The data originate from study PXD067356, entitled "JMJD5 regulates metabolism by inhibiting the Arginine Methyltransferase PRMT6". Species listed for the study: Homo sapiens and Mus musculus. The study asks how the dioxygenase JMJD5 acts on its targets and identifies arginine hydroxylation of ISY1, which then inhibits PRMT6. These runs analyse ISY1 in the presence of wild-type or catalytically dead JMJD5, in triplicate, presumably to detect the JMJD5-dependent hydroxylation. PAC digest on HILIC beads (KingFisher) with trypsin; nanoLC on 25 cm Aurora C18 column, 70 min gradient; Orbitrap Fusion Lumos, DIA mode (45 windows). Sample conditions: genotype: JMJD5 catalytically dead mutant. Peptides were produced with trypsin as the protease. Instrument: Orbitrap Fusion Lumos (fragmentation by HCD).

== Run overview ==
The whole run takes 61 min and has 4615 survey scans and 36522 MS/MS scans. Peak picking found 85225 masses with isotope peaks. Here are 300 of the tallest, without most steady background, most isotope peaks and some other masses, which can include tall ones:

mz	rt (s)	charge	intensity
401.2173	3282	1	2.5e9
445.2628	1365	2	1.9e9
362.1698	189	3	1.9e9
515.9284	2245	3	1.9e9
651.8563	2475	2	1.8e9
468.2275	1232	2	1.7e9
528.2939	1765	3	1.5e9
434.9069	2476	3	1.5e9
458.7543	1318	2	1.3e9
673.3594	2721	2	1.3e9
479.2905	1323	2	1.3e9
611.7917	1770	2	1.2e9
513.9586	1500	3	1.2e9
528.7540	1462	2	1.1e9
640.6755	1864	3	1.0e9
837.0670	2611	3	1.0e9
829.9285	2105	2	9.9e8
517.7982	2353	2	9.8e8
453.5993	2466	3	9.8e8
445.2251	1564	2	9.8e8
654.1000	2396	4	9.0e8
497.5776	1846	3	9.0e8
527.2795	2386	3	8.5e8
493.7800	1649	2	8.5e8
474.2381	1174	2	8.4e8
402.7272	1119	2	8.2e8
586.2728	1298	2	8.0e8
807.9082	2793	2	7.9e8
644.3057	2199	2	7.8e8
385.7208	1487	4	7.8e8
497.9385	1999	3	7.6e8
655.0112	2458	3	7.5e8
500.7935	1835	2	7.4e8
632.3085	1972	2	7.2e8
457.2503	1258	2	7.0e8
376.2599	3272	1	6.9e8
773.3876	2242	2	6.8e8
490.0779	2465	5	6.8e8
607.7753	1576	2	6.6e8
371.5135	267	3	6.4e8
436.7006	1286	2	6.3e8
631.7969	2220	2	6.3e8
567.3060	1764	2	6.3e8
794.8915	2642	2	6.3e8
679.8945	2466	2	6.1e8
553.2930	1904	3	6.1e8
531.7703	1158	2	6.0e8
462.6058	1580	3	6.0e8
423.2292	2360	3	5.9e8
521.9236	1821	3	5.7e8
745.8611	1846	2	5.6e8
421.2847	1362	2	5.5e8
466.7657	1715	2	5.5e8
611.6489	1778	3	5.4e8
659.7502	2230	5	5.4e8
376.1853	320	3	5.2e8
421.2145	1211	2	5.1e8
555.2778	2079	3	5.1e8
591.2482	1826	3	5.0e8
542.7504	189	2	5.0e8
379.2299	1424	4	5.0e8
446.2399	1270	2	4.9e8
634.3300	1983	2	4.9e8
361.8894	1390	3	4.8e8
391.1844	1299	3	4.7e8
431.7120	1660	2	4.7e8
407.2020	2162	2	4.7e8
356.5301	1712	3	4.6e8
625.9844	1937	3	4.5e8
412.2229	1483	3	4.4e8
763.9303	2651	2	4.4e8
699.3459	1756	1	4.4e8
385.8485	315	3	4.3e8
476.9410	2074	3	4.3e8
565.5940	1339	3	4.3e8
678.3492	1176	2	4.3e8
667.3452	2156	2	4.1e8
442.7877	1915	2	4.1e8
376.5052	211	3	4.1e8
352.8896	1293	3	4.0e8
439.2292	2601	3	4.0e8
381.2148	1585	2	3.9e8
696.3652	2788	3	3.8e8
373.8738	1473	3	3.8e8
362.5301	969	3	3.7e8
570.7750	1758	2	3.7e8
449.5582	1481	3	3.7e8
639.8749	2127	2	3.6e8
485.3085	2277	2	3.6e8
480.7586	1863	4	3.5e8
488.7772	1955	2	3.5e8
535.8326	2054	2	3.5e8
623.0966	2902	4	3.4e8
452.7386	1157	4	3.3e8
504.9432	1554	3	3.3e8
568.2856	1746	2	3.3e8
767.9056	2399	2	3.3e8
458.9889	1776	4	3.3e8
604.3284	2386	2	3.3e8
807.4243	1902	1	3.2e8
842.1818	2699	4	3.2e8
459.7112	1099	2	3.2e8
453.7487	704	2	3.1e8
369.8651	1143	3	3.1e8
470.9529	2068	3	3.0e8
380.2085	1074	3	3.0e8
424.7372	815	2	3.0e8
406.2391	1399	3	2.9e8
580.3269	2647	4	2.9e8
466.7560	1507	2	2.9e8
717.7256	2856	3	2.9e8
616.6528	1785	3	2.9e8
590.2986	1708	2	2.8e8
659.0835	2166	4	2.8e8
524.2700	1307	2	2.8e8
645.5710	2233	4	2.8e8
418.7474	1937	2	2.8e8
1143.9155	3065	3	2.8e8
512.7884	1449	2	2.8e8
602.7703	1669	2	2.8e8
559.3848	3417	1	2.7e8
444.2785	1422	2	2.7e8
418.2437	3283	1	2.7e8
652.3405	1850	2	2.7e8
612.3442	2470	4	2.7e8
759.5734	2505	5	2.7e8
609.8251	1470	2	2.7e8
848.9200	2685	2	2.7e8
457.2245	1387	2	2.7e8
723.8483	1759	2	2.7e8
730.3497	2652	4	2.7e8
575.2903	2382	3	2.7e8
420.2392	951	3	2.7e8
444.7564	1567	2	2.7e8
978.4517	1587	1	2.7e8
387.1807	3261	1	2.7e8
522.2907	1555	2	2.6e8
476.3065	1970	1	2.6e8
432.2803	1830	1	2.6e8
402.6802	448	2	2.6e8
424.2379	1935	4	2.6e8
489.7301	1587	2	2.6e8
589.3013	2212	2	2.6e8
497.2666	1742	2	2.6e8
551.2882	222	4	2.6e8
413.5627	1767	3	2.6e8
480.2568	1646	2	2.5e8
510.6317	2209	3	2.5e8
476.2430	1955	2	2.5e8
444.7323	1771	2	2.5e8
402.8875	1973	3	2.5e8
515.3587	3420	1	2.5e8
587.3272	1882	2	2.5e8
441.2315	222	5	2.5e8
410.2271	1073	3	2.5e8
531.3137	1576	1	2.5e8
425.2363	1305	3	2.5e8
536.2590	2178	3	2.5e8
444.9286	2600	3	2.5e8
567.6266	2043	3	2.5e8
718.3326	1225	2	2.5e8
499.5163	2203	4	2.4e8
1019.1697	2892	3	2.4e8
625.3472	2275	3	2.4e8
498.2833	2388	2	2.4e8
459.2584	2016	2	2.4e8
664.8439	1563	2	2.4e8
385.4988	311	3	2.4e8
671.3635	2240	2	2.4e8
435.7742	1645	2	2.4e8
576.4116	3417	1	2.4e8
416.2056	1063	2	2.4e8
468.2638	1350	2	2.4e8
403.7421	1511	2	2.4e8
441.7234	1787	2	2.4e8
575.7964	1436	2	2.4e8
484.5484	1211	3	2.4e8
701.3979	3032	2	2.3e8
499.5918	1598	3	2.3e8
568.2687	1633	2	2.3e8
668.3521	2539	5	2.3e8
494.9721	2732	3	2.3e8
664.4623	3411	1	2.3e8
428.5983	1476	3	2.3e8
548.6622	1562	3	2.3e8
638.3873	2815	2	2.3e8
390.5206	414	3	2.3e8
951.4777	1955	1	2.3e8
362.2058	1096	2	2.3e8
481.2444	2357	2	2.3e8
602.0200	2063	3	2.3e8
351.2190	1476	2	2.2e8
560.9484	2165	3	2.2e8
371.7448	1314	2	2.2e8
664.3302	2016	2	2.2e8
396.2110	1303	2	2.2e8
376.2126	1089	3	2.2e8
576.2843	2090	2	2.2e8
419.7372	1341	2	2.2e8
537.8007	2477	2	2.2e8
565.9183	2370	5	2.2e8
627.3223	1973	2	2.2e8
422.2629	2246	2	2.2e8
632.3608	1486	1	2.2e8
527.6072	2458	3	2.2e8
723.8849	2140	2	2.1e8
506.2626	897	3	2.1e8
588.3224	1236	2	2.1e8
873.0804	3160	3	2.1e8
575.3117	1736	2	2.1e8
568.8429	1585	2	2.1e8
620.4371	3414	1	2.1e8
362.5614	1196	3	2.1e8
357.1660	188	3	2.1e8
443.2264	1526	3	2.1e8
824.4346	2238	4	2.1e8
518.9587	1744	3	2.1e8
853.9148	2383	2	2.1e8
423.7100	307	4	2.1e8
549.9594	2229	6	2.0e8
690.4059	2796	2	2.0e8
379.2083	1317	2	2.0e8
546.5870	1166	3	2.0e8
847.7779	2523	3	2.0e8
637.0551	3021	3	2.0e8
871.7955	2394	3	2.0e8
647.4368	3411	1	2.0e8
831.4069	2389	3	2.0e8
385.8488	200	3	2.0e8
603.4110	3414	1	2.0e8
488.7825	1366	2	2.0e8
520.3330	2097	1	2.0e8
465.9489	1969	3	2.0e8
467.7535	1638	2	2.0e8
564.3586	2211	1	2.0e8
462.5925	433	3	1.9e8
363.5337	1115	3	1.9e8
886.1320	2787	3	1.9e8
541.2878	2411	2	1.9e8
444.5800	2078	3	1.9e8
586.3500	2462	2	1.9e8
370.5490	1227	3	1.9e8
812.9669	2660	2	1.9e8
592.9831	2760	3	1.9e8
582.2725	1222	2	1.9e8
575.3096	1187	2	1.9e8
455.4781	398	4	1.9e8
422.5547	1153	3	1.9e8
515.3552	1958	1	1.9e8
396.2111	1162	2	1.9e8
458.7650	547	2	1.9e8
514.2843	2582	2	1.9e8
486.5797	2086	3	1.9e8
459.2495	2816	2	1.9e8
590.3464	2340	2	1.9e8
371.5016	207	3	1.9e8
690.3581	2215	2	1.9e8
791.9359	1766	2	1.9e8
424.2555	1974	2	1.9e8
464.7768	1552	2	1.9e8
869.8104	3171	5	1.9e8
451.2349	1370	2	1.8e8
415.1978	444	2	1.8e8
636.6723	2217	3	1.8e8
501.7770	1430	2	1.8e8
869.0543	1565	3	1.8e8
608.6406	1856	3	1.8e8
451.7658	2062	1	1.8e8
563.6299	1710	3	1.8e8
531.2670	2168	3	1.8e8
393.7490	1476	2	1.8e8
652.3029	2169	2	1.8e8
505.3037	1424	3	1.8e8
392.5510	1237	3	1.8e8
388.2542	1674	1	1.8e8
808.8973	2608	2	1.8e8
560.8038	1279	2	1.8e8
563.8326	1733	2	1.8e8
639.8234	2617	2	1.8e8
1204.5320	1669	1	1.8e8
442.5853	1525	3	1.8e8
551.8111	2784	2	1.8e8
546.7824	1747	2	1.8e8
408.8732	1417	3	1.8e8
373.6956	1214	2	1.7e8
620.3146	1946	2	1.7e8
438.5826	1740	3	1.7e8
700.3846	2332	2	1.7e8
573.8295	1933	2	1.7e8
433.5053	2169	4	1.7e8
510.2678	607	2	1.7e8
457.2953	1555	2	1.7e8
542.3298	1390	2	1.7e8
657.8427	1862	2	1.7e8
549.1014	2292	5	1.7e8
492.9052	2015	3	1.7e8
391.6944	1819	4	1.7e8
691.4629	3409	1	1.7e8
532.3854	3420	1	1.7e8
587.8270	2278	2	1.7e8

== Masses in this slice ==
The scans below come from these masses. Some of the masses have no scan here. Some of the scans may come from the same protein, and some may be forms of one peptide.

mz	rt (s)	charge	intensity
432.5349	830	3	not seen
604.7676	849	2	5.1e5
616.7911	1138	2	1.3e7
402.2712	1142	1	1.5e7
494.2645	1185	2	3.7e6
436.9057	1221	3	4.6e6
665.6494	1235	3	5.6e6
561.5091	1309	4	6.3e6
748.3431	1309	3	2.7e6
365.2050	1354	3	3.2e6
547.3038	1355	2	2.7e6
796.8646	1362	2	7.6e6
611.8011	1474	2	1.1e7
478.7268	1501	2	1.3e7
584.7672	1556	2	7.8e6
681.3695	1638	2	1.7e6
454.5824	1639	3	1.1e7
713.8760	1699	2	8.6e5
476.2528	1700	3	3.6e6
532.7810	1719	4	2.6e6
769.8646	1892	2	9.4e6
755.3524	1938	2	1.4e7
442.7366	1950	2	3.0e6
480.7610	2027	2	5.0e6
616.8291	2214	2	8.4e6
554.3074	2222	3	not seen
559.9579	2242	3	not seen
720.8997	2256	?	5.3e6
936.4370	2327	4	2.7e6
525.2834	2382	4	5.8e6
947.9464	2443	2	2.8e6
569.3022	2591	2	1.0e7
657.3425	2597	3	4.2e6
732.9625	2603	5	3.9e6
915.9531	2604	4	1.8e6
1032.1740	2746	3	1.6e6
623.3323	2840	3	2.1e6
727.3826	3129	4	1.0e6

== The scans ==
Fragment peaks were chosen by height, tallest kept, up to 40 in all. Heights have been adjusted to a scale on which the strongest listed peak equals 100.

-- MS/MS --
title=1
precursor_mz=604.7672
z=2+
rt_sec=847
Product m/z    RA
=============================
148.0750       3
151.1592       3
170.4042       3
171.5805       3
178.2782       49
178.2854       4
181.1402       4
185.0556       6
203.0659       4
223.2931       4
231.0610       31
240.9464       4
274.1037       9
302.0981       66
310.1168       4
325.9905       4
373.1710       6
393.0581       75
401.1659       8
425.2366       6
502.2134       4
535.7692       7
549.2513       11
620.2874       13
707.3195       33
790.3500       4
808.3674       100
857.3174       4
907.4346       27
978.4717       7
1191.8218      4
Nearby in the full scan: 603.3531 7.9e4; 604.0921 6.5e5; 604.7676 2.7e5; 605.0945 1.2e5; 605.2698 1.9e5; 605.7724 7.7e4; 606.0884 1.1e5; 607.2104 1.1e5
Leading candidate: DDAVTSAGSEEK (confidence 0.99)
From: Biorientation of chromosomes in cell division protein 1-like 1 (BOD1L1, Q8NFC6) (or a close relative)
Marked peaks: a2 (203.0659), b2 (231.0610), a3 (274.1037), b3 (302.0981), a4 (373.1710), b4 (401.1659), b5 (502.2134), y5 (549.2513), y6 (620.2874), y7 (707.3195), y8-H2O (790.3500), y8 (808.3674), y9 (907.4346), y10 (978.4717)

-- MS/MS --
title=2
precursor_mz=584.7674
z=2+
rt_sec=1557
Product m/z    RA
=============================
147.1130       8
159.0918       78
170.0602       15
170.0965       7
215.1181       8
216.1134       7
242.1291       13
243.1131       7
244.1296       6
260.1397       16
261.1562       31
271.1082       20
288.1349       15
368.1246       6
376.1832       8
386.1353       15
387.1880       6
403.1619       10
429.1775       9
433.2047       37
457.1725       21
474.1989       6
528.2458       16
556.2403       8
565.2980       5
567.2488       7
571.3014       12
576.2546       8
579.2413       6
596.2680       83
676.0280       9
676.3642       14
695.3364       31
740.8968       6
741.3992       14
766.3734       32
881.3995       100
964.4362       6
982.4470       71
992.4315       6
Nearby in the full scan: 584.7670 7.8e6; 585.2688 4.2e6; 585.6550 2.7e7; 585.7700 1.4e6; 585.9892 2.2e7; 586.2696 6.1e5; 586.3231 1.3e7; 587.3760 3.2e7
Leading candidate: WTDAVYGDNK (confidence 0.99)
From: 5'-3' DNA helicase ZGRF1 (ZGRF1, Q86YA3)
Marked peaks: y1 (147.1130), Imm-W (159.0918), y2-NH3 (244.1296), a2 (260.1397), y2 (261.1562), b2 (288.1349), y3 (376.1832), TDAV internal (387.1880), b3 (403.1619), y4 (433.2047), b4 (474.1989), precursor-NH3(2+) (576.2546), y5-NH3 (579.2413), y5 (596.2680), y6 (695.3364), y7 (766.3734), y8 (881.3995), y9-H2O (964.4362), y9 (982.4470)

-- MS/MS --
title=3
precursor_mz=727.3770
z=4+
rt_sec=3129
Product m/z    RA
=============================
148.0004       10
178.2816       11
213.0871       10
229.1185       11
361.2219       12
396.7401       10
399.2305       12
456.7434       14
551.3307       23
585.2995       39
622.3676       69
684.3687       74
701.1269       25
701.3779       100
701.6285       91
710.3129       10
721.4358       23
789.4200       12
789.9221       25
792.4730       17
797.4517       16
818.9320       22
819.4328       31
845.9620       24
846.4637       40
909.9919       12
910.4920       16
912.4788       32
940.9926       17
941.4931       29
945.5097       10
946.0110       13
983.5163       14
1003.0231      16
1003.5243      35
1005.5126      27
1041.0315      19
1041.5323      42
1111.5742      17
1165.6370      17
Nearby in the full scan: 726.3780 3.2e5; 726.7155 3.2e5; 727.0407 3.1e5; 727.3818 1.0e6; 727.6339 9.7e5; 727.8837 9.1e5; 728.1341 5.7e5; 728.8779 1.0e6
Leading candidate: none found

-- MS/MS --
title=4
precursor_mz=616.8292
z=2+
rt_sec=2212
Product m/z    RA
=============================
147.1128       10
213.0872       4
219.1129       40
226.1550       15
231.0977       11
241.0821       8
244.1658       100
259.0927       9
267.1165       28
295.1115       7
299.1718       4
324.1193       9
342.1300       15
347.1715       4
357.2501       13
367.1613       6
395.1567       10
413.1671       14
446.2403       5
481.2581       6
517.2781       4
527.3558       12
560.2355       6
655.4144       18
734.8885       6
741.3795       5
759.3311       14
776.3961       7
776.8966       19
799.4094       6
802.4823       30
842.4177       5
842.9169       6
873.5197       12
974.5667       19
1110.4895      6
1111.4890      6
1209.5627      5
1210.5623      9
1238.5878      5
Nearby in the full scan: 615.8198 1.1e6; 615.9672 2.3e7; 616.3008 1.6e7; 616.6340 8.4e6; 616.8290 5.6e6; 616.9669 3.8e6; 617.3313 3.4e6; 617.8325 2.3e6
Leading candidate: EETAFQAVIPK (confidence 0.99)
From: 5'-3' DNA helicase ZGRF1 (ZGRF1, Q86YA3)
Marked peaks: y1 (147.1128), AF internal (219.1129), y2-H2O (226.1550), a2 (231.0977), b2-H2O (241.0821), y2 (244.1658), b2 (259.0927), QAV internal (299.1718), b3-H2O (342.1300), AFQ internal (347.1715), y3 (357.2501), b4-H2O (413.1671), FQAV internal (446.2403), y5 (527.3558), b5-H2O (560.2355), y6 (655.4144), b7-H2O (759.3311), y7 (802.4823), y8 (873.5197), y9 (974.5667)

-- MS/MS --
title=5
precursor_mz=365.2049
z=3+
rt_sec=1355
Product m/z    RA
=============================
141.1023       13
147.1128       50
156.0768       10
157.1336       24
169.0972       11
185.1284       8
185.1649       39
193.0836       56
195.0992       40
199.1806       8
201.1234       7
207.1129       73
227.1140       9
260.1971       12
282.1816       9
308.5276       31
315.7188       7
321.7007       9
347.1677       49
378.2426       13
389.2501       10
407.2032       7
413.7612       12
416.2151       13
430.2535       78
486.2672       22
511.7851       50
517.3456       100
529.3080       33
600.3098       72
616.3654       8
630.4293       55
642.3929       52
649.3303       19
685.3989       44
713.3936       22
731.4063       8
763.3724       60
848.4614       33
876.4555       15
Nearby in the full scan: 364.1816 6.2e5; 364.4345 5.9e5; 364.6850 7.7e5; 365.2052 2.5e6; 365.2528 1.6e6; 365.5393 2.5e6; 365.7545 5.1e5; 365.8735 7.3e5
Leading candidate: AYSRLENLK (confidence 0.85)
From: Zinc finger protein GLI2 (GLI2, P10070) (or a close relative)
Marked peaks: y1 (147.1128), a2 (207.1129), y2 (260.1971), YSR internal (407.2032), y7(2+) (430.2535), SRLE internal (486.2672), y8(2+) (511.7851), y5 (616.3654)

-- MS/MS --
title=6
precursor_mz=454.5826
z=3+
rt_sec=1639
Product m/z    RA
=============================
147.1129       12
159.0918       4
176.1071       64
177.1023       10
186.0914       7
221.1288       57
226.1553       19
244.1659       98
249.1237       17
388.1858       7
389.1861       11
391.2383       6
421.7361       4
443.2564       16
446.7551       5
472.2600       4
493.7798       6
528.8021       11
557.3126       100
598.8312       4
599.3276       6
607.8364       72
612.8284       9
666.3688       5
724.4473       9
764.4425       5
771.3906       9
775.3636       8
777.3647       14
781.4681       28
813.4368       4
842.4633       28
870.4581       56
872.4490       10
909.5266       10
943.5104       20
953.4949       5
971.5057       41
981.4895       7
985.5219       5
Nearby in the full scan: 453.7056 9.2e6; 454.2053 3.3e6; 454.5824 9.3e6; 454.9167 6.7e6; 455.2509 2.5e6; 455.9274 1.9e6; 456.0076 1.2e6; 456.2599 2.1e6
Leading candidate: FTGFQGPRQVPK (confidence 0.99)
From: 5'-3' DNA helicase ZGRF1 (ZGRF1, Q86YA3)
Marked peaks: y1 (147.1129), a2 (221.1288), y2-H2O (226.1553), y2 (244.1659), b2 (249.1237), y7(2+) (391.2383), y8-NH3(2+) (446.7551), y9(2+) (528.8021), y10(2+) (557.3126), y11-H2O(2+) (598.8312), y11-NH3(2+) (599.3276), y11(2+) (607.8364), y6 (724.4473), y7-NH3 (764.4425), y7 (781.4681), y8 (909.5266)

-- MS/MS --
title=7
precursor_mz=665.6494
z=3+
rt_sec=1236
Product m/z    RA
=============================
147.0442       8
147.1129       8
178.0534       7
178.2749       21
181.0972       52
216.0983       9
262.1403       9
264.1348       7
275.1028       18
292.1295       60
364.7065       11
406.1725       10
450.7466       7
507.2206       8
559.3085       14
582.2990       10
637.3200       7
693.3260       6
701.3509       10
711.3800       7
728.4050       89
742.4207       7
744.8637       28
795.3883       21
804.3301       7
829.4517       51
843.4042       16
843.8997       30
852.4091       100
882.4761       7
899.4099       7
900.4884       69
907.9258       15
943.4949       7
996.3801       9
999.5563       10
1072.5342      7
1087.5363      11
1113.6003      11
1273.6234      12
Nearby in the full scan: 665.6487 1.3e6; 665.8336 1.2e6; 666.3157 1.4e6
Leading candidate: YQNTSQC(cam)NVATPNRVDK (confidence 0.99)
From: 5'-3' DNA helicase ZGRF1 (ZGRF1, Q86YA3)
Marked peaks: y1 (147.1129), NT internal (216.0983), y2 (262.1403), a2 (264.1348), b2-NH3 (275.1028), b2 (292.1295), y6(2+) (364.7065), b3 (406.1725), y8(2+) (450.7466), b4 (507.2206), PNRVD internal (582.2990), y11(2+) (637.3200), y12(2+) (701.3509), y6-NH3 (711.3800), y6 (728.4050), y13(2+) (744.8637), y14(2+) (795.3883), y7 (829.4517), y15-H2O(2+) (843.4042), y15-NH3(2+) (843.8997), y15(2+) (852.4091), y8-H2O (882.4761), y8 (900.4884), y16-NH3(2+) (907.9258), b8 (996.3801), y9 (999.5563), y10 (1113.6003), y11 (1273.6234)

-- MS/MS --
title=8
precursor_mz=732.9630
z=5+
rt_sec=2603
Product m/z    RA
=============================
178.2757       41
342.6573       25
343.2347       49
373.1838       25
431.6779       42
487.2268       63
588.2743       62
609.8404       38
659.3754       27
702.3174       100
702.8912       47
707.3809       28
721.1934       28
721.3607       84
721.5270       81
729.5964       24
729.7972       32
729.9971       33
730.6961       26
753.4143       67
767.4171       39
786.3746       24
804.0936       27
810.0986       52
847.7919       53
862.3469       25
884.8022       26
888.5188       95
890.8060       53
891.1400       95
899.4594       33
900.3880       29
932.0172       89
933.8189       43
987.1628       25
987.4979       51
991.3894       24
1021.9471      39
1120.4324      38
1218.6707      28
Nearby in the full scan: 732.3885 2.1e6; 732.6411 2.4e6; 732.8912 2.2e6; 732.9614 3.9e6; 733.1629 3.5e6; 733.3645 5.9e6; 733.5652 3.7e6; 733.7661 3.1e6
Leading candidate: RSENTNC(cam)EEIEGEHLPFLTSVSDKPTVTFPVK (confidence 0.99)
From: 5'-3' DNA helicase ZGRF1 (ZGRF1, Q86YA3)
Marked peaks: b6-H2O(2+) (342.6573), y3 (343.2347), b3 (373.1838), b7(2+) (431.6779), b4 (487.2268), b5 (588.2743), y11(2+) (609.8404), y12(2+) (659.3754), b6 (702.3174), y13(2+) (702.8912), y14(2+) (753.4143), y22(3+) (810.0986), y23(3+) (847.7919), b7 (862.3469), y8 (888.5188), y24(3+) (890.8060), y24(3+) M+1 (891.1400), y17(2+) (932.0172), y25(3+) (933.8189), y26(3+) (987.1628), y26(3+) M+1 (987.4979), b8 (991.3894), b17(2+) (1021.9471), b9 (1120.4324), y11 (1218.6707)

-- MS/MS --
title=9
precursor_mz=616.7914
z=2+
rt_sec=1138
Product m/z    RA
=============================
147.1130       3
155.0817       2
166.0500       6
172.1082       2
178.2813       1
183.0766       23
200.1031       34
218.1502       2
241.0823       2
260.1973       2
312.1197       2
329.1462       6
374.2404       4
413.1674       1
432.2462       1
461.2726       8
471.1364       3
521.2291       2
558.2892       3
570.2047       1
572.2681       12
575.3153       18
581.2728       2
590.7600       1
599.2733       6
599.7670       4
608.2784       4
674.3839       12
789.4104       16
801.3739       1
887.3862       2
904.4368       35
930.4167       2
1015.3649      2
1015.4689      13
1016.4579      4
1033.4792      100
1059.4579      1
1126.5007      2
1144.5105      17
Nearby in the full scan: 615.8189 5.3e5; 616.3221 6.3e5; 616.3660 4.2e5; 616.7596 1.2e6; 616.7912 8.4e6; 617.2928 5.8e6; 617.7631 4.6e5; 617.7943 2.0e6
Leading candidate: AQEDDVNSNLK (confidence 0.99)
From: 5'-3' DNA helicase ZGRF1 (ZGRF1, Q86YA3)
Marked peaks: y1 (147.1130), a2 (172.1082), b2-NH3 (183.0766), b2 (200.1031), y2 (260.1973), b3-NH3 (312.1197), b3 (329.1462), y3 (374.2404), y4 (461.2726), y5-NH3 (558.2892), y10-H2O(2+) (572.2681), y5 (575.3153), y10(2+) (581.2728), precursor-NH3(2+) (608.2784), y6 (674.3839), y7 (789.4104), y8 (904.4368), y9-H2O (1015.4689), y9-NH3 (1016.4579), y9 (1033.4792), y10-NH3 (1144.5105)

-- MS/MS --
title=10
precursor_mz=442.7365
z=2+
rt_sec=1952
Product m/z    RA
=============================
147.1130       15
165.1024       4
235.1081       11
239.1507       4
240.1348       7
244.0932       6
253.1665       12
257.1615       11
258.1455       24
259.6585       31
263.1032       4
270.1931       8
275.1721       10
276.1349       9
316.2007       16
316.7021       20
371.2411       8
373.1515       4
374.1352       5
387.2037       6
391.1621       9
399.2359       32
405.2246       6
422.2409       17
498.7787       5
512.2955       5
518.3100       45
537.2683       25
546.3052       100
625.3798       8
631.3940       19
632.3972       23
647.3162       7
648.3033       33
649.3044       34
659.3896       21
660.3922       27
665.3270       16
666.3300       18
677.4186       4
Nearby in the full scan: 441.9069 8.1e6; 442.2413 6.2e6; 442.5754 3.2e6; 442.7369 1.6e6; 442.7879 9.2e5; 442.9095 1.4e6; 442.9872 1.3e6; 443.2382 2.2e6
Leading candidate: no reliable match

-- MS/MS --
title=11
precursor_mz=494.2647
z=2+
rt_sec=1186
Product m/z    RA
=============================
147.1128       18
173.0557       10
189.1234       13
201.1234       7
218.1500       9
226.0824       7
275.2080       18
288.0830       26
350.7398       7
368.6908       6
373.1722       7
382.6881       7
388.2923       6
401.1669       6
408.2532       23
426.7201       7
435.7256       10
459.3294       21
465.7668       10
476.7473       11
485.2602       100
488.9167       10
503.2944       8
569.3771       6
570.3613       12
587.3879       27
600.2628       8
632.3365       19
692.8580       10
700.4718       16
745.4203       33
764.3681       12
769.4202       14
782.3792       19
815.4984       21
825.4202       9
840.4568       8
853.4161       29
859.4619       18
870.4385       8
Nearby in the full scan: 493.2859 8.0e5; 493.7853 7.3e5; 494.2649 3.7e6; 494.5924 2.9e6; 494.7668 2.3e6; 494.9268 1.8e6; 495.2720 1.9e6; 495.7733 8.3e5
Leading candidate: QNLERGTAV (confidence 0.99)
From: Pre-mRNA-splicing factor SYF2 (SYF2, O95926)
Marked peaks: y2 (189.1234), b2-NH3 (226.0824), b8-H2O(2+) (426.7201), b8(2+) (435.7256), precursor-H2O(2+) (485.2602), y5 (503.2944), y6 (632.3365), y7 (745.4203), b7-NH3 (782.3792), b8-NH3 (853.4161), y8 (859.4619), b8 (870.4385)
Probably co-isolated: GDDLQAIKK/2 at m/z 494.28, with y1 (147.1128), b2 (173.0557), y2 (275.2080), b3 (288.0830), y3 (388.2923), b4 (401.1669), y4 (459.3294), y5 (587.3879), b6 (600.2628), y6 (700.4718), y7 (815.4984)

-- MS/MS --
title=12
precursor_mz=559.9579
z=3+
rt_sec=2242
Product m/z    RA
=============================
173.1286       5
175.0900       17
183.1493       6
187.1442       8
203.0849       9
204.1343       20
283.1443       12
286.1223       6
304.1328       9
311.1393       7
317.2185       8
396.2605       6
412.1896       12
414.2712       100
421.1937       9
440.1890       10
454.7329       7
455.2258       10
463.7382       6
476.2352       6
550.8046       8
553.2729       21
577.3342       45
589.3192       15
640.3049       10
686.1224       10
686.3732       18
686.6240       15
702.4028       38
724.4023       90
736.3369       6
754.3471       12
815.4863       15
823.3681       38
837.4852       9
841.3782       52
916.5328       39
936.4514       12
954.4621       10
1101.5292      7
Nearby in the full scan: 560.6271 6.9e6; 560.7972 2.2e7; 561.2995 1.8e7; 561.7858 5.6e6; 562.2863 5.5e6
Leading candidate: SNTHISNSLFYPLGK (confidence 0.99)
From: 5'-3' DNA helicase ZGRF1 (ZGRF1, Q86YA3)
Marked peaks: y2 (204.1343), FY-CO internal (283.1443), FY internal (311.1393), y3 (317.2185), y4-H2O (396.2605), b8-H2O(2+) (412.1896), y4 (414.2712), b8(2+) (421.1937), b4 (440.1890), b5 (553.2729), y5 (577.3342), b6 (640.3049), y6 (724.4023), b7-H2O (736.3369), b7 (754.3471), b8-H2O (823.3681), y7 (837.4852), b8 (841.3782), b9-H2O (936.4514), b9 (954.4621), b10 (1101.5292)

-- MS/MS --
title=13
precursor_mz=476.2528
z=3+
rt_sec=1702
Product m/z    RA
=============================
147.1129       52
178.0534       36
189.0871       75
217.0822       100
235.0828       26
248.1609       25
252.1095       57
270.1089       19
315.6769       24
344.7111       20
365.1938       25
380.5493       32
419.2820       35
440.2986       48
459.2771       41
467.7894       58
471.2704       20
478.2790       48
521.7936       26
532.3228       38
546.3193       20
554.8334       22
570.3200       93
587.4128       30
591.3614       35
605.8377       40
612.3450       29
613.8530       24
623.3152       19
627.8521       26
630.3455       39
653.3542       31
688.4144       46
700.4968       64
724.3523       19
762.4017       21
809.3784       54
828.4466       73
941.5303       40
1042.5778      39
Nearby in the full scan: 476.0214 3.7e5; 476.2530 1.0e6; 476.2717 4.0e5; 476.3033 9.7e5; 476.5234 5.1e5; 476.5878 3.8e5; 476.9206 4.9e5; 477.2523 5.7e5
Leading candidate: SEAPTIGNARPWK (confidence 0.99)
From: 5'-3' DNA helicase ZGRF1 (ZGRF1, Q86YA3)
Marked peaks: y1 (147.1129), a2 (189.0871), b2 (217.0822), b3-H2O (270.1089), y10(3+) (380.5493), y8(2+) (471.2704), y9(2+) (521.7936), y10(2+) (570.3200), y11(2+) (605.8377), y7 (828.4466), y8 (941.5303), y9 (1042.5778)

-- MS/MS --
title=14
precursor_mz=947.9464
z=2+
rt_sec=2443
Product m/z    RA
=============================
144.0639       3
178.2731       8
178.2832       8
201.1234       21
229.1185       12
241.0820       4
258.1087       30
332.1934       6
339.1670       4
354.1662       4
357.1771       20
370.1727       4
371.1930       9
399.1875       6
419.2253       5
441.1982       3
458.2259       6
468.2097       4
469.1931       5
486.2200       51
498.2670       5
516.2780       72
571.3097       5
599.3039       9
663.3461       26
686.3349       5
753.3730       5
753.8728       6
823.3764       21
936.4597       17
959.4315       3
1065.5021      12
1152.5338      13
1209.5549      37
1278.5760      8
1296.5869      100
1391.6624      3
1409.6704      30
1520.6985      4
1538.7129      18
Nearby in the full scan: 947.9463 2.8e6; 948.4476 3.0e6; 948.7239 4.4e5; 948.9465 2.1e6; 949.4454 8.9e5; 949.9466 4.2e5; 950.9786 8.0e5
Leading candidate: DLQEISGSELC(cam)FPSGQK (confidence 0.99)
From: 5'-3' DNA helicase ZGRF1 (ZGRF1, Q86YA3)
Marked peaks: a2 (201.1234), b2 (229.1185), QE internal (258.1087), y3 (332.1934), b3-H2O (339.1670), b3 (357.1771), PSGQ internal (370.1727), LQE internal (371.1930), y4 (419.2253), a4 (458.2259), b4-H2O (468.2097), b4-NH3 (469.1931), b4 (486.2200), y5-H2O (498.2670), y5 (516.2780), a5 (571.3097), b5 (599.3039), y6 (663.3461), b6 (686.3349), y7 (823.3764), y8 (936.4597), b9 (959.4315), y9 (1065.5021), y10 (1152.5338), y11 (1209.5549), y12-H2O (1278.5760), y12 (1296.5869), y13-H2O (1391.6624), y13 (1409.6704), y14-H2O (1520.6985), y14 (1538.7129)

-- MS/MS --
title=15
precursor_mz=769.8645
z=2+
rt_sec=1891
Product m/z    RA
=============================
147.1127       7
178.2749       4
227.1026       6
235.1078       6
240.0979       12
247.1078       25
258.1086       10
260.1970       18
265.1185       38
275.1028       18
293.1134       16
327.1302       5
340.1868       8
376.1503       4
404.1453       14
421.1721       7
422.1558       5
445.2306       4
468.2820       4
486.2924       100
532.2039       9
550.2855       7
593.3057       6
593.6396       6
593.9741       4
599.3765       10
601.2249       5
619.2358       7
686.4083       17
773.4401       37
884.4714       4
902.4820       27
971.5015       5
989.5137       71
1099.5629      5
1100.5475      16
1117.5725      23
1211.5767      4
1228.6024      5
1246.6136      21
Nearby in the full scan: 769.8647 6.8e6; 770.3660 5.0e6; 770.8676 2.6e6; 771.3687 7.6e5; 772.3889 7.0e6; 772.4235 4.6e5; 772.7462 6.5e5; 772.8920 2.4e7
Leading candidate: EYEQSESSLPELK (confidence 0.99)
From: 5'-3' DNA helicase ZGRF1 (ZGRF1, Q86YA3)
Marked peaks: y1 (147.1127), PE internal (227.1026), EQ-H2O internal (240.0979), EQ internal (258.1086), y2 (260.1970), a2 (265.1185), b2-H2O (275.1028), b2 (293.1134), LPE internal (340.1868), b3-H2O (404.1453), YEQ internal (421.1721), b3 (422.1558), y4-H2O (468.2820), y4 (486.2924), b4-H2O (532.2039), y10-H2O(2+) (550.2855), y5 (599.3765), b5-H2O (619.2358), y6 (686.4083), y7 (773.4401), y8-H2O (884.4714), y8 (902.4820), y9-H2O (971.5015), y9 (989.5137), y10-H2O (1099.5629), y10-NH3 (1100.5475), y10 (1117.5725), y11-H2O (1228.6024), y11 (1246.6136)

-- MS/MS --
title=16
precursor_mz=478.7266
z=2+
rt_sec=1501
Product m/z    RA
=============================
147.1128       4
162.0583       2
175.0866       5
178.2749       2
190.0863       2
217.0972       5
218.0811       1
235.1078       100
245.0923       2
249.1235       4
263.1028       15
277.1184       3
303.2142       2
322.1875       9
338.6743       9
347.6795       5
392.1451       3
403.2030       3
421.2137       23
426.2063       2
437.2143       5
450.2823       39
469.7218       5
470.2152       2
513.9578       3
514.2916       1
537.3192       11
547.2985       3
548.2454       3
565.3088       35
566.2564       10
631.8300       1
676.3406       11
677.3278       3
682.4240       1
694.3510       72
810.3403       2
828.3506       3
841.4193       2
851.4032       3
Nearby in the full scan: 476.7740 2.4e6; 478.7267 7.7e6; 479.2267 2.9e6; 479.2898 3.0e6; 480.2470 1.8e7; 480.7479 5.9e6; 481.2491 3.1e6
Leading candidate: DFEDFRK (confidence 0.99)
From: Rac GTPase-activating protein 1 (RACGAP1, Q9H0H5)
Marked peaks: y1 (147.1128), a2 (235.1078), b2-H2O (245.0923), FE-CO internal (249.1235), b2 (263.1028), FE internal (277.1184), y2 (303.2142), y5-H2O(2+) (338.6743), y5(2+) (347.6795), b3 (392.1451), y6(2+) (421.2137), y3 (450.2823), precursor-H2O(2+) (469.7218), precursor-NH3(2+) (470.2152), y4-H2O (547.2985), EDFR internal (548.2454), y4 (565.3088), y5-H2O (676.3406), y5-NH3 (677.3278), y5 (694.3510), b6 (810.3403), y6 (841.4193)

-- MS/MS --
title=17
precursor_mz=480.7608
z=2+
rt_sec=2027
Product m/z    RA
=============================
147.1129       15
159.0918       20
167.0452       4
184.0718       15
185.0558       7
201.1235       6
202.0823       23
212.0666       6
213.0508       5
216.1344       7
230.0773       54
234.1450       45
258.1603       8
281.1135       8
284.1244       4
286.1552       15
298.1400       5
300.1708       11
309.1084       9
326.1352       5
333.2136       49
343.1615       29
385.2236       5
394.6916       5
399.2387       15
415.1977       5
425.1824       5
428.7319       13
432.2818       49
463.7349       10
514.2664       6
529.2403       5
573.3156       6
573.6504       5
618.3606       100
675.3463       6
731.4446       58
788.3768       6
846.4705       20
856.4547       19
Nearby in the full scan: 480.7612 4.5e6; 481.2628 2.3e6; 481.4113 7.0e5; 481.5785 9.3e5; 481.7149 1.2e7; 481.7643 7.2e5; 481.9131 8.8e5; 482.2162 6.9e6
Leading candidate: NDLWVVSK (confidence 0.99)
From: 5'-3' DNA helicase ZGRF1 (ZGRF1, Q86YA3)
Marked peaks: y1 (147.1129), Imm-W (159.0918), a2 (202.0823), b2-H2O (212.0666), b2-NH3 (213.0508), y2-H2O (216.1344), b2 (230.0773), y2 (234.1450), WV-CO internal (258.1603), WV internal (286.1552), LW internal (300.1708), b3-NH3 (326.1352), y3 (333.2136), b3 (343.1615), WVV internal (385.2236), LWV internal (399.2387), DLW internal (415.1977), y4 (432.2818), DLWV internal (514.2664), b4 (529.2403), y5 (618.3606), y6 (731.4446), y7 (846.4705)

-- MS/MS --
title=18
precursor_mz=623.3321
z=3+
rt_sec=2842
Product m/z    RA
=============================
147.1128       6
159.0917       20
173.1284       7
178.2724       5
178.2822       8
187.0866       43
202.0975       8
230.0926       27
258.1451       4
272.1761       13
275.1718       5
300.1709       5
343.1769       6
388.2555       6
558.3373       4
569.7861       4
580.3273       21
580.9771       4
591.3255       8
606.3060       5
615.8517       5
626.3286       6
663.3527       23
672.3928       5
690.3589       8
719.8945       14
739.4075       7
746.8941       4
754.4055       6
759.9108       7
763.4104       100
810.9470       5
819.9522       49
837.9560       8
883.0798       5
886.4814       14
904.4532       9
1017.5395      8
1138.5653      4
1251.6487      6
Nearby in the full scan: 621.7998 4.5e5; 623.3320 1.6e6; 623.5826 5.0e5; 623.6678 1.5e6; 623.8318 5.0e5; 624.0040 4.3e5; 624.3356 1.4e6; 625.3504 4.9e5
Leading candidate: (carb)-WISIMTERSVPHLQK (confidence 0.85)
From: Annexin A2 (ANXA2, P07355) (or a close relative)
Marked peaks: y1 (147.1128), Imm-W (159.0917), a1 (202.0975), b1 (230.0926), y2-NH3 (258.1451), y2 (275.1718), b2 (343.1769), y3 (388.2555), y11(2+) (663.3527), y12(2+) (719.8945), y13-H2O(2+) (754.4055), y13(2+) (763.4104), y14-H2O(2+) (810.9470), y14(2+) (819.9522)

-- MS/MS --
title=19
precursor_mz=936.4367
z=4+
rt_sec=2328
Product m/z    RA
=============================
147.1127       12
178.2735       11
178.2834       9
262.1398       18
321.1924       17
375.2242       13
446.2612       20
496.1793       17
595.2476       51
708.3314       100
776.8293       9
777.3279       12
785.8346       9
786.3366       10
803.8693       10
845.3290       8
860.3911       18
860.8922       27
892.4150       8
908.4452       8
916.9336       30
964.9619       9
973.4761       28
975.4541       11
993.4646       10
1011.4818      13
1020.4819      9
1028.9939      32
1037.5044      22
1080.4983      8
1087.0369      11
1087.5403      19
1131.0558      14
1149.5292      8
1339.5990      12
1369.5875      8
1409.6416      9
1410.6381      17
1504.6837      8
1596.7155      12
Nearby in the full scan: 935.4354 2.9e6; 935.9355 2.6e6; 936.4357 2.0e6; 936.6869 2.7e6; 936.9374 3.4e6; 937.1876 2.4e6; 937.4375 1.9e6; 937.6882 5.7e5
Leading candidate: NDEHVLPSTSSSDNSVQLLNTNQNHYEC(cam)IALDK (confidence 0.99)
From: 5'-3' DNA helicase ZGRF1 (ZGRF1, Q86YA3)
Marked peaks: y1 (147.1127), y2 (262.1398), y3 (375.2242), y4 (446.2612), b4 (496.1793), b5 (595.2476), b6 (708.3314), b15-H2O(2+) (776.8293), b15-NH3(2+) (777.3279), b15(2+) (785.8346), b15(2+) M+1 (786.3366), y14(2+) (860.3911), y14(2+) M+1 (860.8922), b8 (892.4150), y15(2+) (916.9336), y16-NH3(2+) (964.9619), y16(2+) (973.4761), b9-H2O (975.4541), b9 (993.4646), y8 (1011.4818), y17-NH3(2+) (1028.9939), y17(2+) (1037.5044), b10 (1080.4983), y18(2+) (1087.0369), y18(2+) M+1 (1087.5403), b13 (1369.5875), y12 (1504.6837)

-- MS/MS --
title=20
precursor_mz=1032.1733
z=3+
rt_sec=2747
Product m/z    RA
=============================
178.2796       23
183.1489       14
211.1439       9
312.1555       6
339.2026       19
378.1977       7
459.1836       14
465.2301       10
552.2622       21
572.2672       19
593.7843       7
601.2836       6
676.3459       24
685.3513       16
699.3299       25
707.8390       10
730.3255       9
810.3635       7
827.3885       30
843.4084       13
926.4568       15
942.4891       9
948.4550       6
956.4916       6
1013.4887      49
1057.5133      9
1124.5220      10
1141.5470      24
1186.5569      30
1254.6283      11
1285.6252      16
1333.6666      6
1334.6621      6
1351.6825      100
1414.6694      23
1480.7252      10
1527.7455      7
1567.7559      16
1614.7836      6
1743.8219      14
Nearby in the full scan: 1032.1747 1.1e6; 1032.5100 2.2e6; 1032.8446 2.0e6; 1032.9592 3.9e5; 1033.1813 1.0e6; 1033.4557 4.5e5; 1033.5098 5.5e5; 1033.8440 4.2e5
Leading candidate: DSQQILKEDEVELSEPLQSVQFSSSGSK (confidence 0.99)
From: 5'-3' DNA helicase ZGRF1 (ZGRF1, Q86YA3)
Marked peaks: PL-CO internal (183.1489), PL internal (211.1439), PLQ internal (339.2026), y4 (378.1977), b4 (459.1836), y5 (465.2301), y6 (552.2622), b5 (572.2672), b10(2+) (593.7843), y13(2+) (676.3459), b6 (685.3513), y7 (699.3299), b12(2+) (707.8390), y8-NH3 (810.3635), y8 (827.3885), y9 (926.4568), b8 (942.4891), y10 (1013.4887), b9 (1057.5133), y11-NH3 (1124.5220), y11 (1141.5470), b10 (1186.5569), y12 (1254.6283), b11 (1285.6252), y13-H2O (1333.6666), y13-NH3 (1334.6621), y13 (1351.6825), b12 (1414.6694), y14 (1480.7252), b13 (1527.7455), y15 (1567.7559), b14 (1614.7836), b15 (1743.8219)

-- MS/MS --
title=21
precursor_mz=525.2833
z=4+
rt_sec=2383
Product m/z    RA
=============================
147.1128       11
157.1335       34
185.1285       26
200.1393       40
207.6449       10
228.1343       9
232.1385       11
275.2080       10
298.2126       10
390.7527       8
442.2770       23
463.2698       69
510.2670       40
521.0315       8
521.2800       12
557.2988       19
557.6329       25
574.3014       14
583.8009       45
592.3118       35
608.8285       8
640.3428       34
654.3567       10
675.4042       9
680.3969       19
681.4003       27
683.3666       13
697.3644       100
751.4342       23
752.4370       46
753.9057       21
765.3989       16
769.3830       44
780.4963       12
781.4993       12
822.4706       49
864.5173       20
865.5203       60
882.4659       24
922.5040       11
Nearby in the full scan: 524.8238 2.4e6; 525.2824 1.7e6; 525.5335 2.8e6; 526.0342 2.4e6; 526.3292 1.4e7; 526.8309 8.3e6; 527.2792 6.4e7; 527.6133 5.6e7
Leading candidate: ARTLPDDLHFLNLEGMKK (confidence 0.99)
From: 5'-3' DNA helicase ZGRF1 (ZGRF1, Q86YA3)
Marked peaks: y1 (147.1128), LN-CO internal (200.1393), LN internal (228.1343), y4(2+) (232.1385), y2 (275.2080), b4 (442.2770), y4 (463.2698), b9(2+) (510.2670), precursor-NH3(4+) (521.0315), precursor-NH3(4+) M+1 (521.2800), y5-H2O (574.3014), b10(2+) (583.8009), y5 (592.3118), y10(2+) (608.8285), b11(2+) (640.3428), b6 (654.3567), b12(2+) (697.3644), b13(2+) (753.9057), b7 (769.3830), b8 (882.4659)

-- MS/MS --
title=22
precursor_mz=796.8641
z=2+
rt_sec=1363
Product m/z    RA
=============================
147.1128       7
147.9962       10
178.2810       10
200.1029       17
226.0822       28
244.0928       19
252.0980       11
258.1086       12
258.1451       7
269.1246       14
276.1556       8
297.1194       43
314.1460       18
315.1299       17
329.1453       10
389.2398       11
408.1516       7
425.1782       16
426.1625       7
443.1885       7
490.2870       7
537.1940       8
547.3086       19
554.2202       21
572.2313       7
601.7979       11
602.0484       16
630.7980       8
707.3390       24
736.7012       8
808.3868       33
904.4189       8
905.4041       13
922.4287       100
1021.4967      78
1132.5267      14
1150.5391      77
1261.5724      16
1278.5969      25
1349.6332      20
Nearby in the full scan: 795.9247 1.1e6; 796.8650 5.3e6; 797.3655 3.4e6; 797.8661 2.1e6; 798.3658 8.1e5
Leading candidate: ENAQEVNTC(cam)GTLEK (confidence 0.99)
From: 5'-3' DNA helicase ZGRF1 (ZGRF1, Q86YA3)
Marked peaks: y1 (147.1128), AQ internal (200.1029), b2-H2O (226.0822), b2 (244.0928), QE internal (258.1086), y2-H2O (258.1451), y2 (276.1556), b3-H2O (297.1194), NAQ internal (314.1460), b3 (315.1299), AQE internal (329.1453), y3 (389.2398), b4-H2O (425.1782), b4-NH3 (426.1625), b4 (443.1885), y4 (490.2870), y5 (547.3086), b5-H2O (554.2202), b5 (572.2313), y11-H2O(2+) (630.7980), y6 (707.3390), y7 (808.3868), y8-H2O (904.4189), y8-NH3 (905.4041), y8 (922.4287), y9 (1021.4967), y10-H2O (1132.5267), y10 (1150.5391), y11-NH3 (1261.5724), y11 (1278.5969), y12 (1349.6332)

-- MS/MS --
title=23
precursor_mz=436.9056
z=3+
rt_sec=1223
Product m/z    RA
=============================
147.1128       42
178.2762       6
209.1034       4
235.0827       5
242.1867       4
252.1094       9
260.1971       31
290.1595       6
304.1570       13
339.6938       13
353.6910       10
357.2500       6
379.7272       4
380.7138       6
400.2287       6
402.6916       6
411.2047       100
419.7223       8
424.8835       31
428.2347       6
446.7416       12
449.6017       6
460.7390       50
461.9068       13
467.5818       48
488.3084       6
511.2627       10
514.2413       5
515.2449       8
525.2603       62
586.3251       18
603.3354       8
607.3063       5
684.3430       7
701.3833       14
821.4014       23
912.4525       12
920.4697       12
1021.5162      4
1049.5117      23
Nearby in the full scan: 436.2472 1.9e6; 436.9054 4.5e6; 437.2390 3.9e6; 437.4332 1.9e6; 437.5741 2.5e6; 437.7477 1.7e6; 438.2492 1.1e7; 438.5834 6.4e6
Leading candidate: HARNQVDVEIK (confidence 0.99)
From: Rac GTPase-activating protein 1 (RACGAP1, Q9H0H5)
Marked peaks: y1 (147.1128), b2 (209.1034), y2-H2O (242.1867), y2 (260.1971), b5(2+) (304.1570), b6(2+) (353.6910), b7-NH3(2+) (402.6916), b7(2+) (411.2047), b8(2+) (460.7390), y4 (488.3084), b9(2+) (525.2603), y10(2+) (586.3251), y5 (603.3354), b5 (607.3063), b7 (821.4014), b8 (920.4697), a9 (1021.5162), b9 (1049.5117)

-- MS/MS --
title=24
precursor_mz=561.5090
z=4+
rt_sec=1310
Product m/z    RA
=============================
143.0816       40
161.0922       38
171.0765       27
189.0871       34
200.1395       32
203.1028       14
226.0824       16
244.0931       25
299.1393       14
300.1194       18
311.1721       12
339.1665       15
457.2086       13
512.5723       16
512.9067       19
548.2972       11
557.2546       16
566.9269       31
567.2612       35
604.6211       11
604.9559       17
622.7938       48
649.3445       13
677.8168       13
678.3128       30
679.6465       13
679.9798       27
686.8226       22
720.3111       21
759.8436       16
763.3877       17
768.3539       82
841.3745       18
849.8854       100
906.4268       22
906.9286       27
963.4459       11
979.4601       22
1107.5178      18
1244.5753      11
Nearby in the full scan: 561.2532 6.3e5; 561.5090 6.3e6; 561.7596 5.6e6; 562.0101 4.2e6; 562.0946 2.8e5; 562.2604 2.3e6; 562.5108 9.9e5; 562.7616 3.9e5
Leading candidate: STENLYYQHQSENTMRNK (confidence 0.99)
From: 5'-3' DNA helicase ZGRF1 (ZGRF1, Q86YA3)
Marked peaks: a2 (161.0922), b2-H2O (171.0765), b2 (189.0871), EN-H2O internal (226.0824), EN internal (244.0931), b3-H2O (300.1194), y12(3+) (512.5723), y12(3+) M+1 (512.9067), y4 (548.2972), precursor-NH3(4+) (557.2546), y13(3+) (566.9269), y13(3+) M+1 (567.2612), y14(3+) (604.6211), y14(3+) M+1 (604.9559), y10(2+) (622.7938), y5 (649.3445), y11-H2O(2+) (677.8168), y11-NH3(2+) (678.3128), y11(2+) (686.8226), y12-NH3(2+) (759.8436), y6 (763.3877), y12(2+) (768.3539), y13-NH3(2+) (841.3745), y13(2+) (849.8854), y14(2+) (906.4268), y14(2+) M+1 (906.9286), y15(2+) (963.4459), y8 (979.4601), y9 (1107.5178), y10 (1244.5753)

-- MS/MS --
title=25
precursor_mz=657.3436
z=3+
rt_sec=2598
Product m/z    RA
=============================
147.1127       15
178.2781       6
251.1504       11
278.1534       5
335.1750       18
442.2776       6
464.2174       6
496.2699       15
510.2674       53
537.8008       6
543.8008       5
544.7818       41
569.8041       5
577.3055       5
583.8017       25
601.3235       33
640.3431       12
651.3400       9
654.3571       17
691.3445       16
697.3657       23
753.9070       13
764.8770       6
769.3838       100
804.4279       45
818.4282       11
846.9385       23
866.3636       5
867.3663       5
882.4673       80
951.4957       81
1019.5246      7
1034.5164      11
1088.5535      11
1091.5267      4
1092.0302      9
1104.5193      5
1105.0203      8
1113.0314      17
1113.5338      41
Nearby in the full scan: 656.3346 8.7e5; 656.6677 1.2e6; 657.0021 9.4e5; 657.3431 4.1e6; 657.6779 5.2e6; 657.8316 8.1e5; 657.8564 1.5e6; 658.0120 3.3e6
Against scan 21, the neutral mass is about 128.10 Da lighter. The peaks in common include that scan's b7, b8, b9(2+), b10(2+), b11(2+), b12(2+), b13(2+) and y1. Moved by the same mass, divided by the ion's charge: scan 21's y4 to 335.1750 (y3 here), y5 to 464.2174 (y4 here), y10(2+) to 544.7818 (y9(2+) here).
Leading candidate: ARTLPDDLHFLNLEGMK (confidence 0.99)
From: 5'-3' DNA helicase ZGRF1 (ZGRF1, Q86YA3)
Marked peaks: y1 (147.1127), LH internal (251.1504), y2 (278.1534), y3 (335.1750), b4 (442.2776), y4 (464.2174), b9(2+) (510.2674), y9(2+) (544.7818), y5 (577.3055), b10(2+) (583.8017), y10(2+) (601.3235), b11(2+) (640.3431), precursor-H2O(3+) (651.3400), b6 (654.3571), y6 (691.3445), b12(2+) (697.3657), b13(2+) (753.9070), y13(2+) (764.8770), b7 (769.3838), y7 (804.4279), b14(2+) (818.4282), b15(2+) (846.9385), b8 (882.4673), y8 (951.4957), b9 (1019.5246), y9 (1088.5535)

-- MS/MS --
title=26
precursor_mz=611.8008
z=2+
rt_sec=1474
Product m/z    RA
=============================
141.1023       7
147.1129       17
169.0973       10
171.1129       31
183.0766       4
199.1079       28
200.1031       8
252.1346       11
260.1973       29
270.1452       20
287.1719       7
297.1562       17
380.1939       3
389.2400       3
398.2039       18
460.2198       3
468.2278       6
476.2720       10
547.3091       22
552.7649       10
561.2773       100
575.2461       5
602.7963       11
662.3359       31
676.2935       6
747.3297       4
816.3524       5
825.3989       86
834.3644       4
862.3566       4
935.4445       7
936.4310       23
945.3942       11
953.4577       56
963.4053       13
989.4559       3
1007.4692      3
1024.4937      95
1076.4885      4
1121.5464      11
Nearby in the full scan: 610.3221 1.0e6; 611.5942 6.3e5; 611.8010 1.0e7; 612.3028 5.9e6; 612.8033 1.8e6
Leading candidate: TPAQYDASELK (confidence 0.99)
From: Annexin A2 (ANXA2, P07355) (or a close relative)
Marked peaks: PA-CO internal (141.1023), y1 (147.1129), PA internal (169.0973), a2 (171.1129), b2 (199.1079), AQ internal (200.1031), b3-H2O (252.1346), y2 (260.1973), b3 (270.1452), PAQ internal (297.1562), b4-H2O (380.1939), y3 (389.2400), b4 (398.2039), PAQY internal (460.2198), y8-H2O(2+) (468.2278), y4 (476.2720), y5 (547.3091), y10-NH3(2+) (552.7649), PAQYD internal (575.2461), precursor-H2O(2+) (602.7963), y6 (662.3359), b6 (676.2935), b7 (747.3297), b8-H2O (816.3524), y7 (825.3989), b8 (834.3644), y8-H2O (935.4445), y8-NH3 (936.4310), b9-H2O (945.3942), y8 (953.4577), b9 (963.4053), y9-NH3 (1007.4692), y9 (1024.4937), b10 (1076.4885), y10 (1121.5464)

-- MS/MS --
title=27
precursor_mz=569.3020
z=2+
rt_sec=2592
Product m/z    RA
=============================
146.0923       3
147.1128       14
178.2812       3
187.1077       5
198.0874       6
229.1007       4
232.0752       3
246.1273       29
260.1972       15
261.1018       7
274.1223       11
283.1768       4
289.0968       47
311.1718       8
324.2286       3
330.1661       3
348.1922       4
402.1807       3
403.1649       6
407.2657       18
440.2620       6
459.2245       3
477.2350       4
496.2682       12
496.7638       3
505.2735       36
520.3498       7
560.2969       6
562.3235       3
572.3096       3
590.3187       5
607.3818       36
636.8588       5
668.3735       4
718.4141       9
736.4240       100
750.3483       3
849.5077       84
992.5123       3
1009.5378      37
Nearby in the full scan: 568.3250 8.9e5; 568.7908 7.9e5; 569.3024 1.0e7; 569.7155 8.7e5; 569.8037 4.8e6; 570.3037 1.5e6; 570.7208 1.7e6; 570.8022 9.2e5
Leading candidate: GAC(cam)LESLFLK (confidence 0.99)
From: 5'-3' DNA helicase ZGRF1 (ZGRF1, Q86YA3)
Marked peaks: y1 (147.1128), AC(cam) internal (232.0752), C(cam)L-CO internal (246.1273), y2 (260.1972), a3 (261.1018), C(cam)L internal (274.1223), b3 (289.0968), LES internal (330.1661), SLF internal (348.1922), b4 (402.1807), C(cam)LE internal (403.1649), y3 (407.2657), ESLF internal (477.2350), y8-H2O(2+) (496.2682), y8-NH3(2+) (496.7638), y8(2+) (505.2735), y4 (520.3498), precursor-H2O(2+) (560.2969), y5 (607.3818), y6-H2O (718.4141), y6 (736.4240), y7 (849.5077), y8-NH3 (992.5123), y8 (1009.5378)

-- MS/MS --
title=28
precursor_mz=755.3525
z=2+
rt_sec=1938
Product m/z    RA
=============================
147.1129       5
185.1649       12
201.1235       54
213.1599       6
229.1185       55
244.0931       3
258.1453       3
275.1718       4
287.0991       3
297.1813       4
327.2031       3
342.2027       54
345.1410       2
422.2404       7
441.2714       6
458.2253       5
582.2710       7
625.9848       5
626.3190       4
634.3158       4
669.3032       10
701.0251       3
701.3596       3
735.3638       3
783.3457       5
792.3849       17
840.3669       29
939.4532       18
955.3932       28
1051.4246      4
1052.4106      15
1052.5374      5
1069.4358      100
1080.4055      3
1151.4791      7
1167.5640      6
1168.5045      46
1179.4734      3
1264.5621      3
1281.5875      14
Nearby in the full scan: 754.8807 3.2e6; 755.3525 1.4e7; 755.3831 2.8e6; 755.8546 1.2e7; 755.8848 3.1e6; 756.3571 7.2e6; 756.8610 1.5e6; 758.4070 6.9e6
Leading candidate: DILVNDGNSC(cam)FQK (confidence 0.99)
From: 5'-3' DNA helicase ZGRF1 (ZGRF1, Q86YA3)
Marked peaks: y1 (147.1129), LV-CO internal (185.1649), a2 (201.1235), LV internal (213.1599), b2 (229.1185), y2-NH3 (258.1453), y2 (275.1718), NDG internal (287.0991), LVN internal (327.2031), b3 (342.2027), y3 (422.2404), b4 (441.2714), y4 (582.2710), y5 (669.3032), y6 (783.3457), y7 (840.3669), y8 (955.3932), y9-H2O (1051.4246), y9-NH3 (1052.4106), y9 (1069.4358), y10-NH3 (1151.4791), y10 (1168.5045), y11-NH3 (1264.5621), y11 (1281.5875)

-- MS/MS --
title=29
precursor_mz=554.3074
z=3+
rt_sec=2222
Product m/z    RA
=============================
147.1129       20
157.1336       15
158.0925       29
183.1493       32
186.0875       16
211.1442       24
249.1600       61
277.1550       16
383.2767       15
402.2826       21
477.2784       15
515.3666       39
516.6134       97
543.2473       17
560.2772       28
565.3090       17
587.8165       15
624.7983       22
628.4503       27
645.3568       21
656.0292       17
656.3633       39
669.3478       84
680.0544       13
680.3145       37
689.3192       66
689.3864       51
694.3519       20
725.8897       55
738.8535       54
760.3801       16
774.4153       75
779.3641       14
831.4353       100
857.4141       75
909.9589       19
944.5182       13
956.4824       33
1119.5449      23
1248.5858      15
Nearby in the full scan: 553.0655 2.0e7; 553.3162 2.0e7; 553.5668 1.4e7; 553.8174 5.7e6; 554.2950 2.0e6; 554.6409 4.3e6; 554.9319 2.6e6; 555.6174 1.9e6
Leading candidate: IPLYEEC(cam)QLLVRK (confidence 0.99)
From: 5'-3' DNA helicase ZGRF1 (ZGRF1, Q86YA3)
Marked peaks: y1 (147.1129), a2 (183.1493), b2 (211.1442), y3 (402.2826), y4 (515.3666), y12(3+) (516.6134), y9(2+) (587.8165), y5 (628.4503), y10(2+) (669.3478), y11(2+) (725.8897), y12(2+) (774.4153)

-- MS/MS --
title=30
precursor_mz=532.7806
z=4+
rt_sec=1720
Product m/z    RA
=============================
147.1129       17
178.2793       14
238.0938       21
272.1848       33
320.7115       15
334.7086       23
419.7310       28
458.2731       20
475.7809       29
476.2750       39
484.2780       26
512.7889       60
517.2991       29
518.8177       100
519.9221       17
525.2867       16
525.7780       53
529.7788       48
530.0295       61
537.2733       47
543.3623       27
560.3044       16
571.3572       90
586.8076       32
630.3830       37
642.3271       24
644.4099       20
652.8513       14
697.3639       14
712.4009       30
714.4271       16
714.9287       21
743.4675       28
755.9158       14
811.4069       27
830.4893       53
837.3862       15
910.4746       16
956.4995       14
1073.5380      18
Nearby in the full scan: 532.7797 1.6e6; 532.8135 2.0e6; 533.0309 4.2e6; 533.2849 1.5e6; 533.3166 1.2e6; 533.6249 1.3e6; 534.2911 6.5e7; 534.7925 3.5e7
Leading candidate: LTRSLPC(cam)QVYVNHGENLK (confidence 0.99)
From: Mediator of RNA polymerase II transcription subunit 25 (MED25, Q71SY5)
Marked peaks: y1 (147.1129), b6(2+) (334.7086), b4 (458.2731), y13(3+) (519.9221), y9(2+) (537.2733), a5 (543.3623), y5 (560.3044), b5 (571.3572), y10(2+) (586.8076), y11-NH3(2+) (642.3271), y6 (697.3639), y7 (811.4069), y8 (910.4746), b8 (956.4995), y9 (1073.5380)

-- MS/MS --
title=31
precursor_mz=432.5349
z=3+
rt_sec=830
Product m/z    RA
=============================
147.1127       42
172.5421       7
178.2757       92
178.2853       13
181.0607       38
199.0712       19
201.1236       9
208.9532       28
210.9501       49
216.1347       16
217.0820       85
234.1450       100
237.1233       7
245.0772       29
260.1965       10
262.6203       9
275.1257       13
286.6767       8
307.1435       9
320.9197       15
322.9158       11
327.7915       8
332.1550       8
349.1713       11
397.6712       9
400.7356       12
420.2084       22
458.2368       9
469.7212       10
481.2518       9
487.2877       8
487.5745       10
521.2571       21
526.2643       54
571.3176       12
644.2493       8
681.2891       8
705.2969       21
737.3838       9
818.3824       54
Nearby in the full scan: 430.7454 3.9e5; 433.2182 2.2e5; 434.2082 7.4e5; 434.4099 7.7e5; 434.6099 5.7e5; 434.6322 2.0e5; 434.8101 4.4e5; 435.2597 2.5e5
Leading candidate: DELRTC(cam)TADSK (confidence 0.99)
From: Biorientation of chromosomes in cell division protein 1-like 1 (BOD1L1, Q8NFC6)
Marked peaks: y1 (147.1127), y2-H2O (216.1347), a2 (217.0820), y2 (234.1450), b2 (245.0772), y3 (349.1713), y4 (420.2084), y8(2+) (469.7212), y5 (521.2571), y9(2+) (526.2643), y6 (681.2891)

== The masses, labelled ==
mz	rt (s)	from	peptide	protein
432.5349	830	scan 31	DELRTC(cam)TADSK	BOD1L1
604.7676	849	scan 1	DDAVTSAGSEEK	BOD1L1 (or a close relative)
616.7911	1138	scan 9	AQEDDVNSNLK	ZGRF1
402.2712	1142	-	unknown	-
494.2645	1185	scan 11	QNLERGTAV	SYF2
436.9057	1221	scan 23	HARNQVDVEIK	RACGAP1
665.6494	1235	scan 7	YQNTSQC(cam)NVATPNRVDK	ZGRF1
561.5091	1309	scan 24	STENLYYQHQSENTMRNK	ZGRF1
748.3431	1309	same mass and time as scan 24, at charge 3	STENLYYQHQSENTMRNK	ZGRF1
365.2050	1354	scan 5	AYSRLENLK	GLI2 (or a close relative)
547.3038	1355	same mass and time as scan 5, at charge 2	AYSRLENLK	GLI2 (or a close relative)
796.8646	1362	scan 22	ENAQEVNTC(cam)GTLEK	ZGRF1
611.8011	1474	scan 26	TPAQYDASELK	ANXA2 (or a close relative)
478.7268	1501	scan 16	DFEDFRK	RACGAP1
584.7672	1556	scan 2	WTDAVYGDNK	ZGRF1
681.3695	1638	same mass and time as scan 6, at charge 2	FTGFQGPRQVPK	ZGRF1
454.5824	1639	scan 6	FTGFQGPRQVPK	ZGRF1
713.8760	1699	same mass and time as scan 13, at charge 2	SEAPTIGNARPWK	ZGRF1
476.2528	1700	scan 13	SEAPTIGNARPWK	ZGRF1
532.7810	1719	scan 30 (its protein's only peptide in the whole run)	LTRSLPC(cam)QVYVNHGENLK	MED25 (rests on one peptide)
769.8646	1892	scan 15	EYEQSESSLPELK	ZGRF1
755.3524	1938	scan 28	DILVNDGNSC(cam)FQK	ZGRF1
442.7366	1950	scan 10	unknown	-
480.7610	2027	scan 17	NDLWVVSK	ZGRF1
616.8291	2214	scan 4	EETAFQAVIPK	ZGRF1
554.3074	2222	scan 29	IPLYEEC(cam)QLLVRK	ZGRF1
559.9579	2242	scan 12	SNTHISNSLFYPLGK	ZGRF1
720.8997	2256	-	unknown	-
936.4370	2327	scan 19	NDEHVLPSTSSSDNSVQLLNTNQNHYEC(cam)IALDK	ZGRF1
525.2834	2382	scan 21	ARTLPDDLHFLNLEGMKK	ZGRF1
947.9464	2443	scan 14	DLQEISGSELC(cam)FPSGQK	ZGRF1
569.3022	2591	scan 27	GAC(cam)LESLFLK	ZGRF1
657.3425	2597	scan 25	ARTLPDDLHFLNLEGMK	ZGRF1
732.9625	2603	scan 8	RSENTNC(cam)EEIEGEHLPFLTSVSDKPTVTFPVK	ZGRF1
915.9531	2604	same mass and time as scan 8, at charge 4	RSENTNC(cam)EEIEGEHLPFLTSVSDKPTVTFPVK	ZGRF1
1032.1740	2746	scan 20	DSQQILKEDEVELSEPLQSVQFSSSGSK	ZGRF1
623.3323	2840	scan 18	(carb)-WISIMTERSVPHLQK	ANXA2 (or a close relative)
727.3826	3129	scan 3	unknown	-

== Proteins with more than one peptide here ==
- Scans 1 and 31: 2 peptides of Biorientation of chromosomes in cell division protein 1-like 1 (BOD1L1, Q8NFC6). These scans cover residues 1165-1175 and 1651-1662 of its 3051 residues. 1 of the peptides could also come from a close relative.
- Scans 2, 4, 6, 7, 8, 9, 12, 13, 14, 15, 17, 19, 20, 21, 22, 24, 25, 27, 28 and 29: 20 peptides of 5'-3' DNA helicase ZGRF1 (ZGRF1, Q86YA3). These scans cover residues 42-51, 116-127, 307-324, 354-364, 457-483, 562-606, 650-659, 723-770, 886-924, 1029-1046, 1149-1165, 1257-1273, 1422-1434, 1480-1487 and 1678-1690 of its 2104 residues.
- Scans 16 and 23: 2 peptides of Rac GTPase-activating protein 1 (RACGAP1, Q9H0H5). These scans cover residues 36-42 and 74-84 of its 632 residues.
- Scans 18 and 26: 2 peptides of Annexin A2 (ANXA2, P07355). These scans cover residues 105-115 and 213-227 of its 339 residues. Each could also come from a close relative.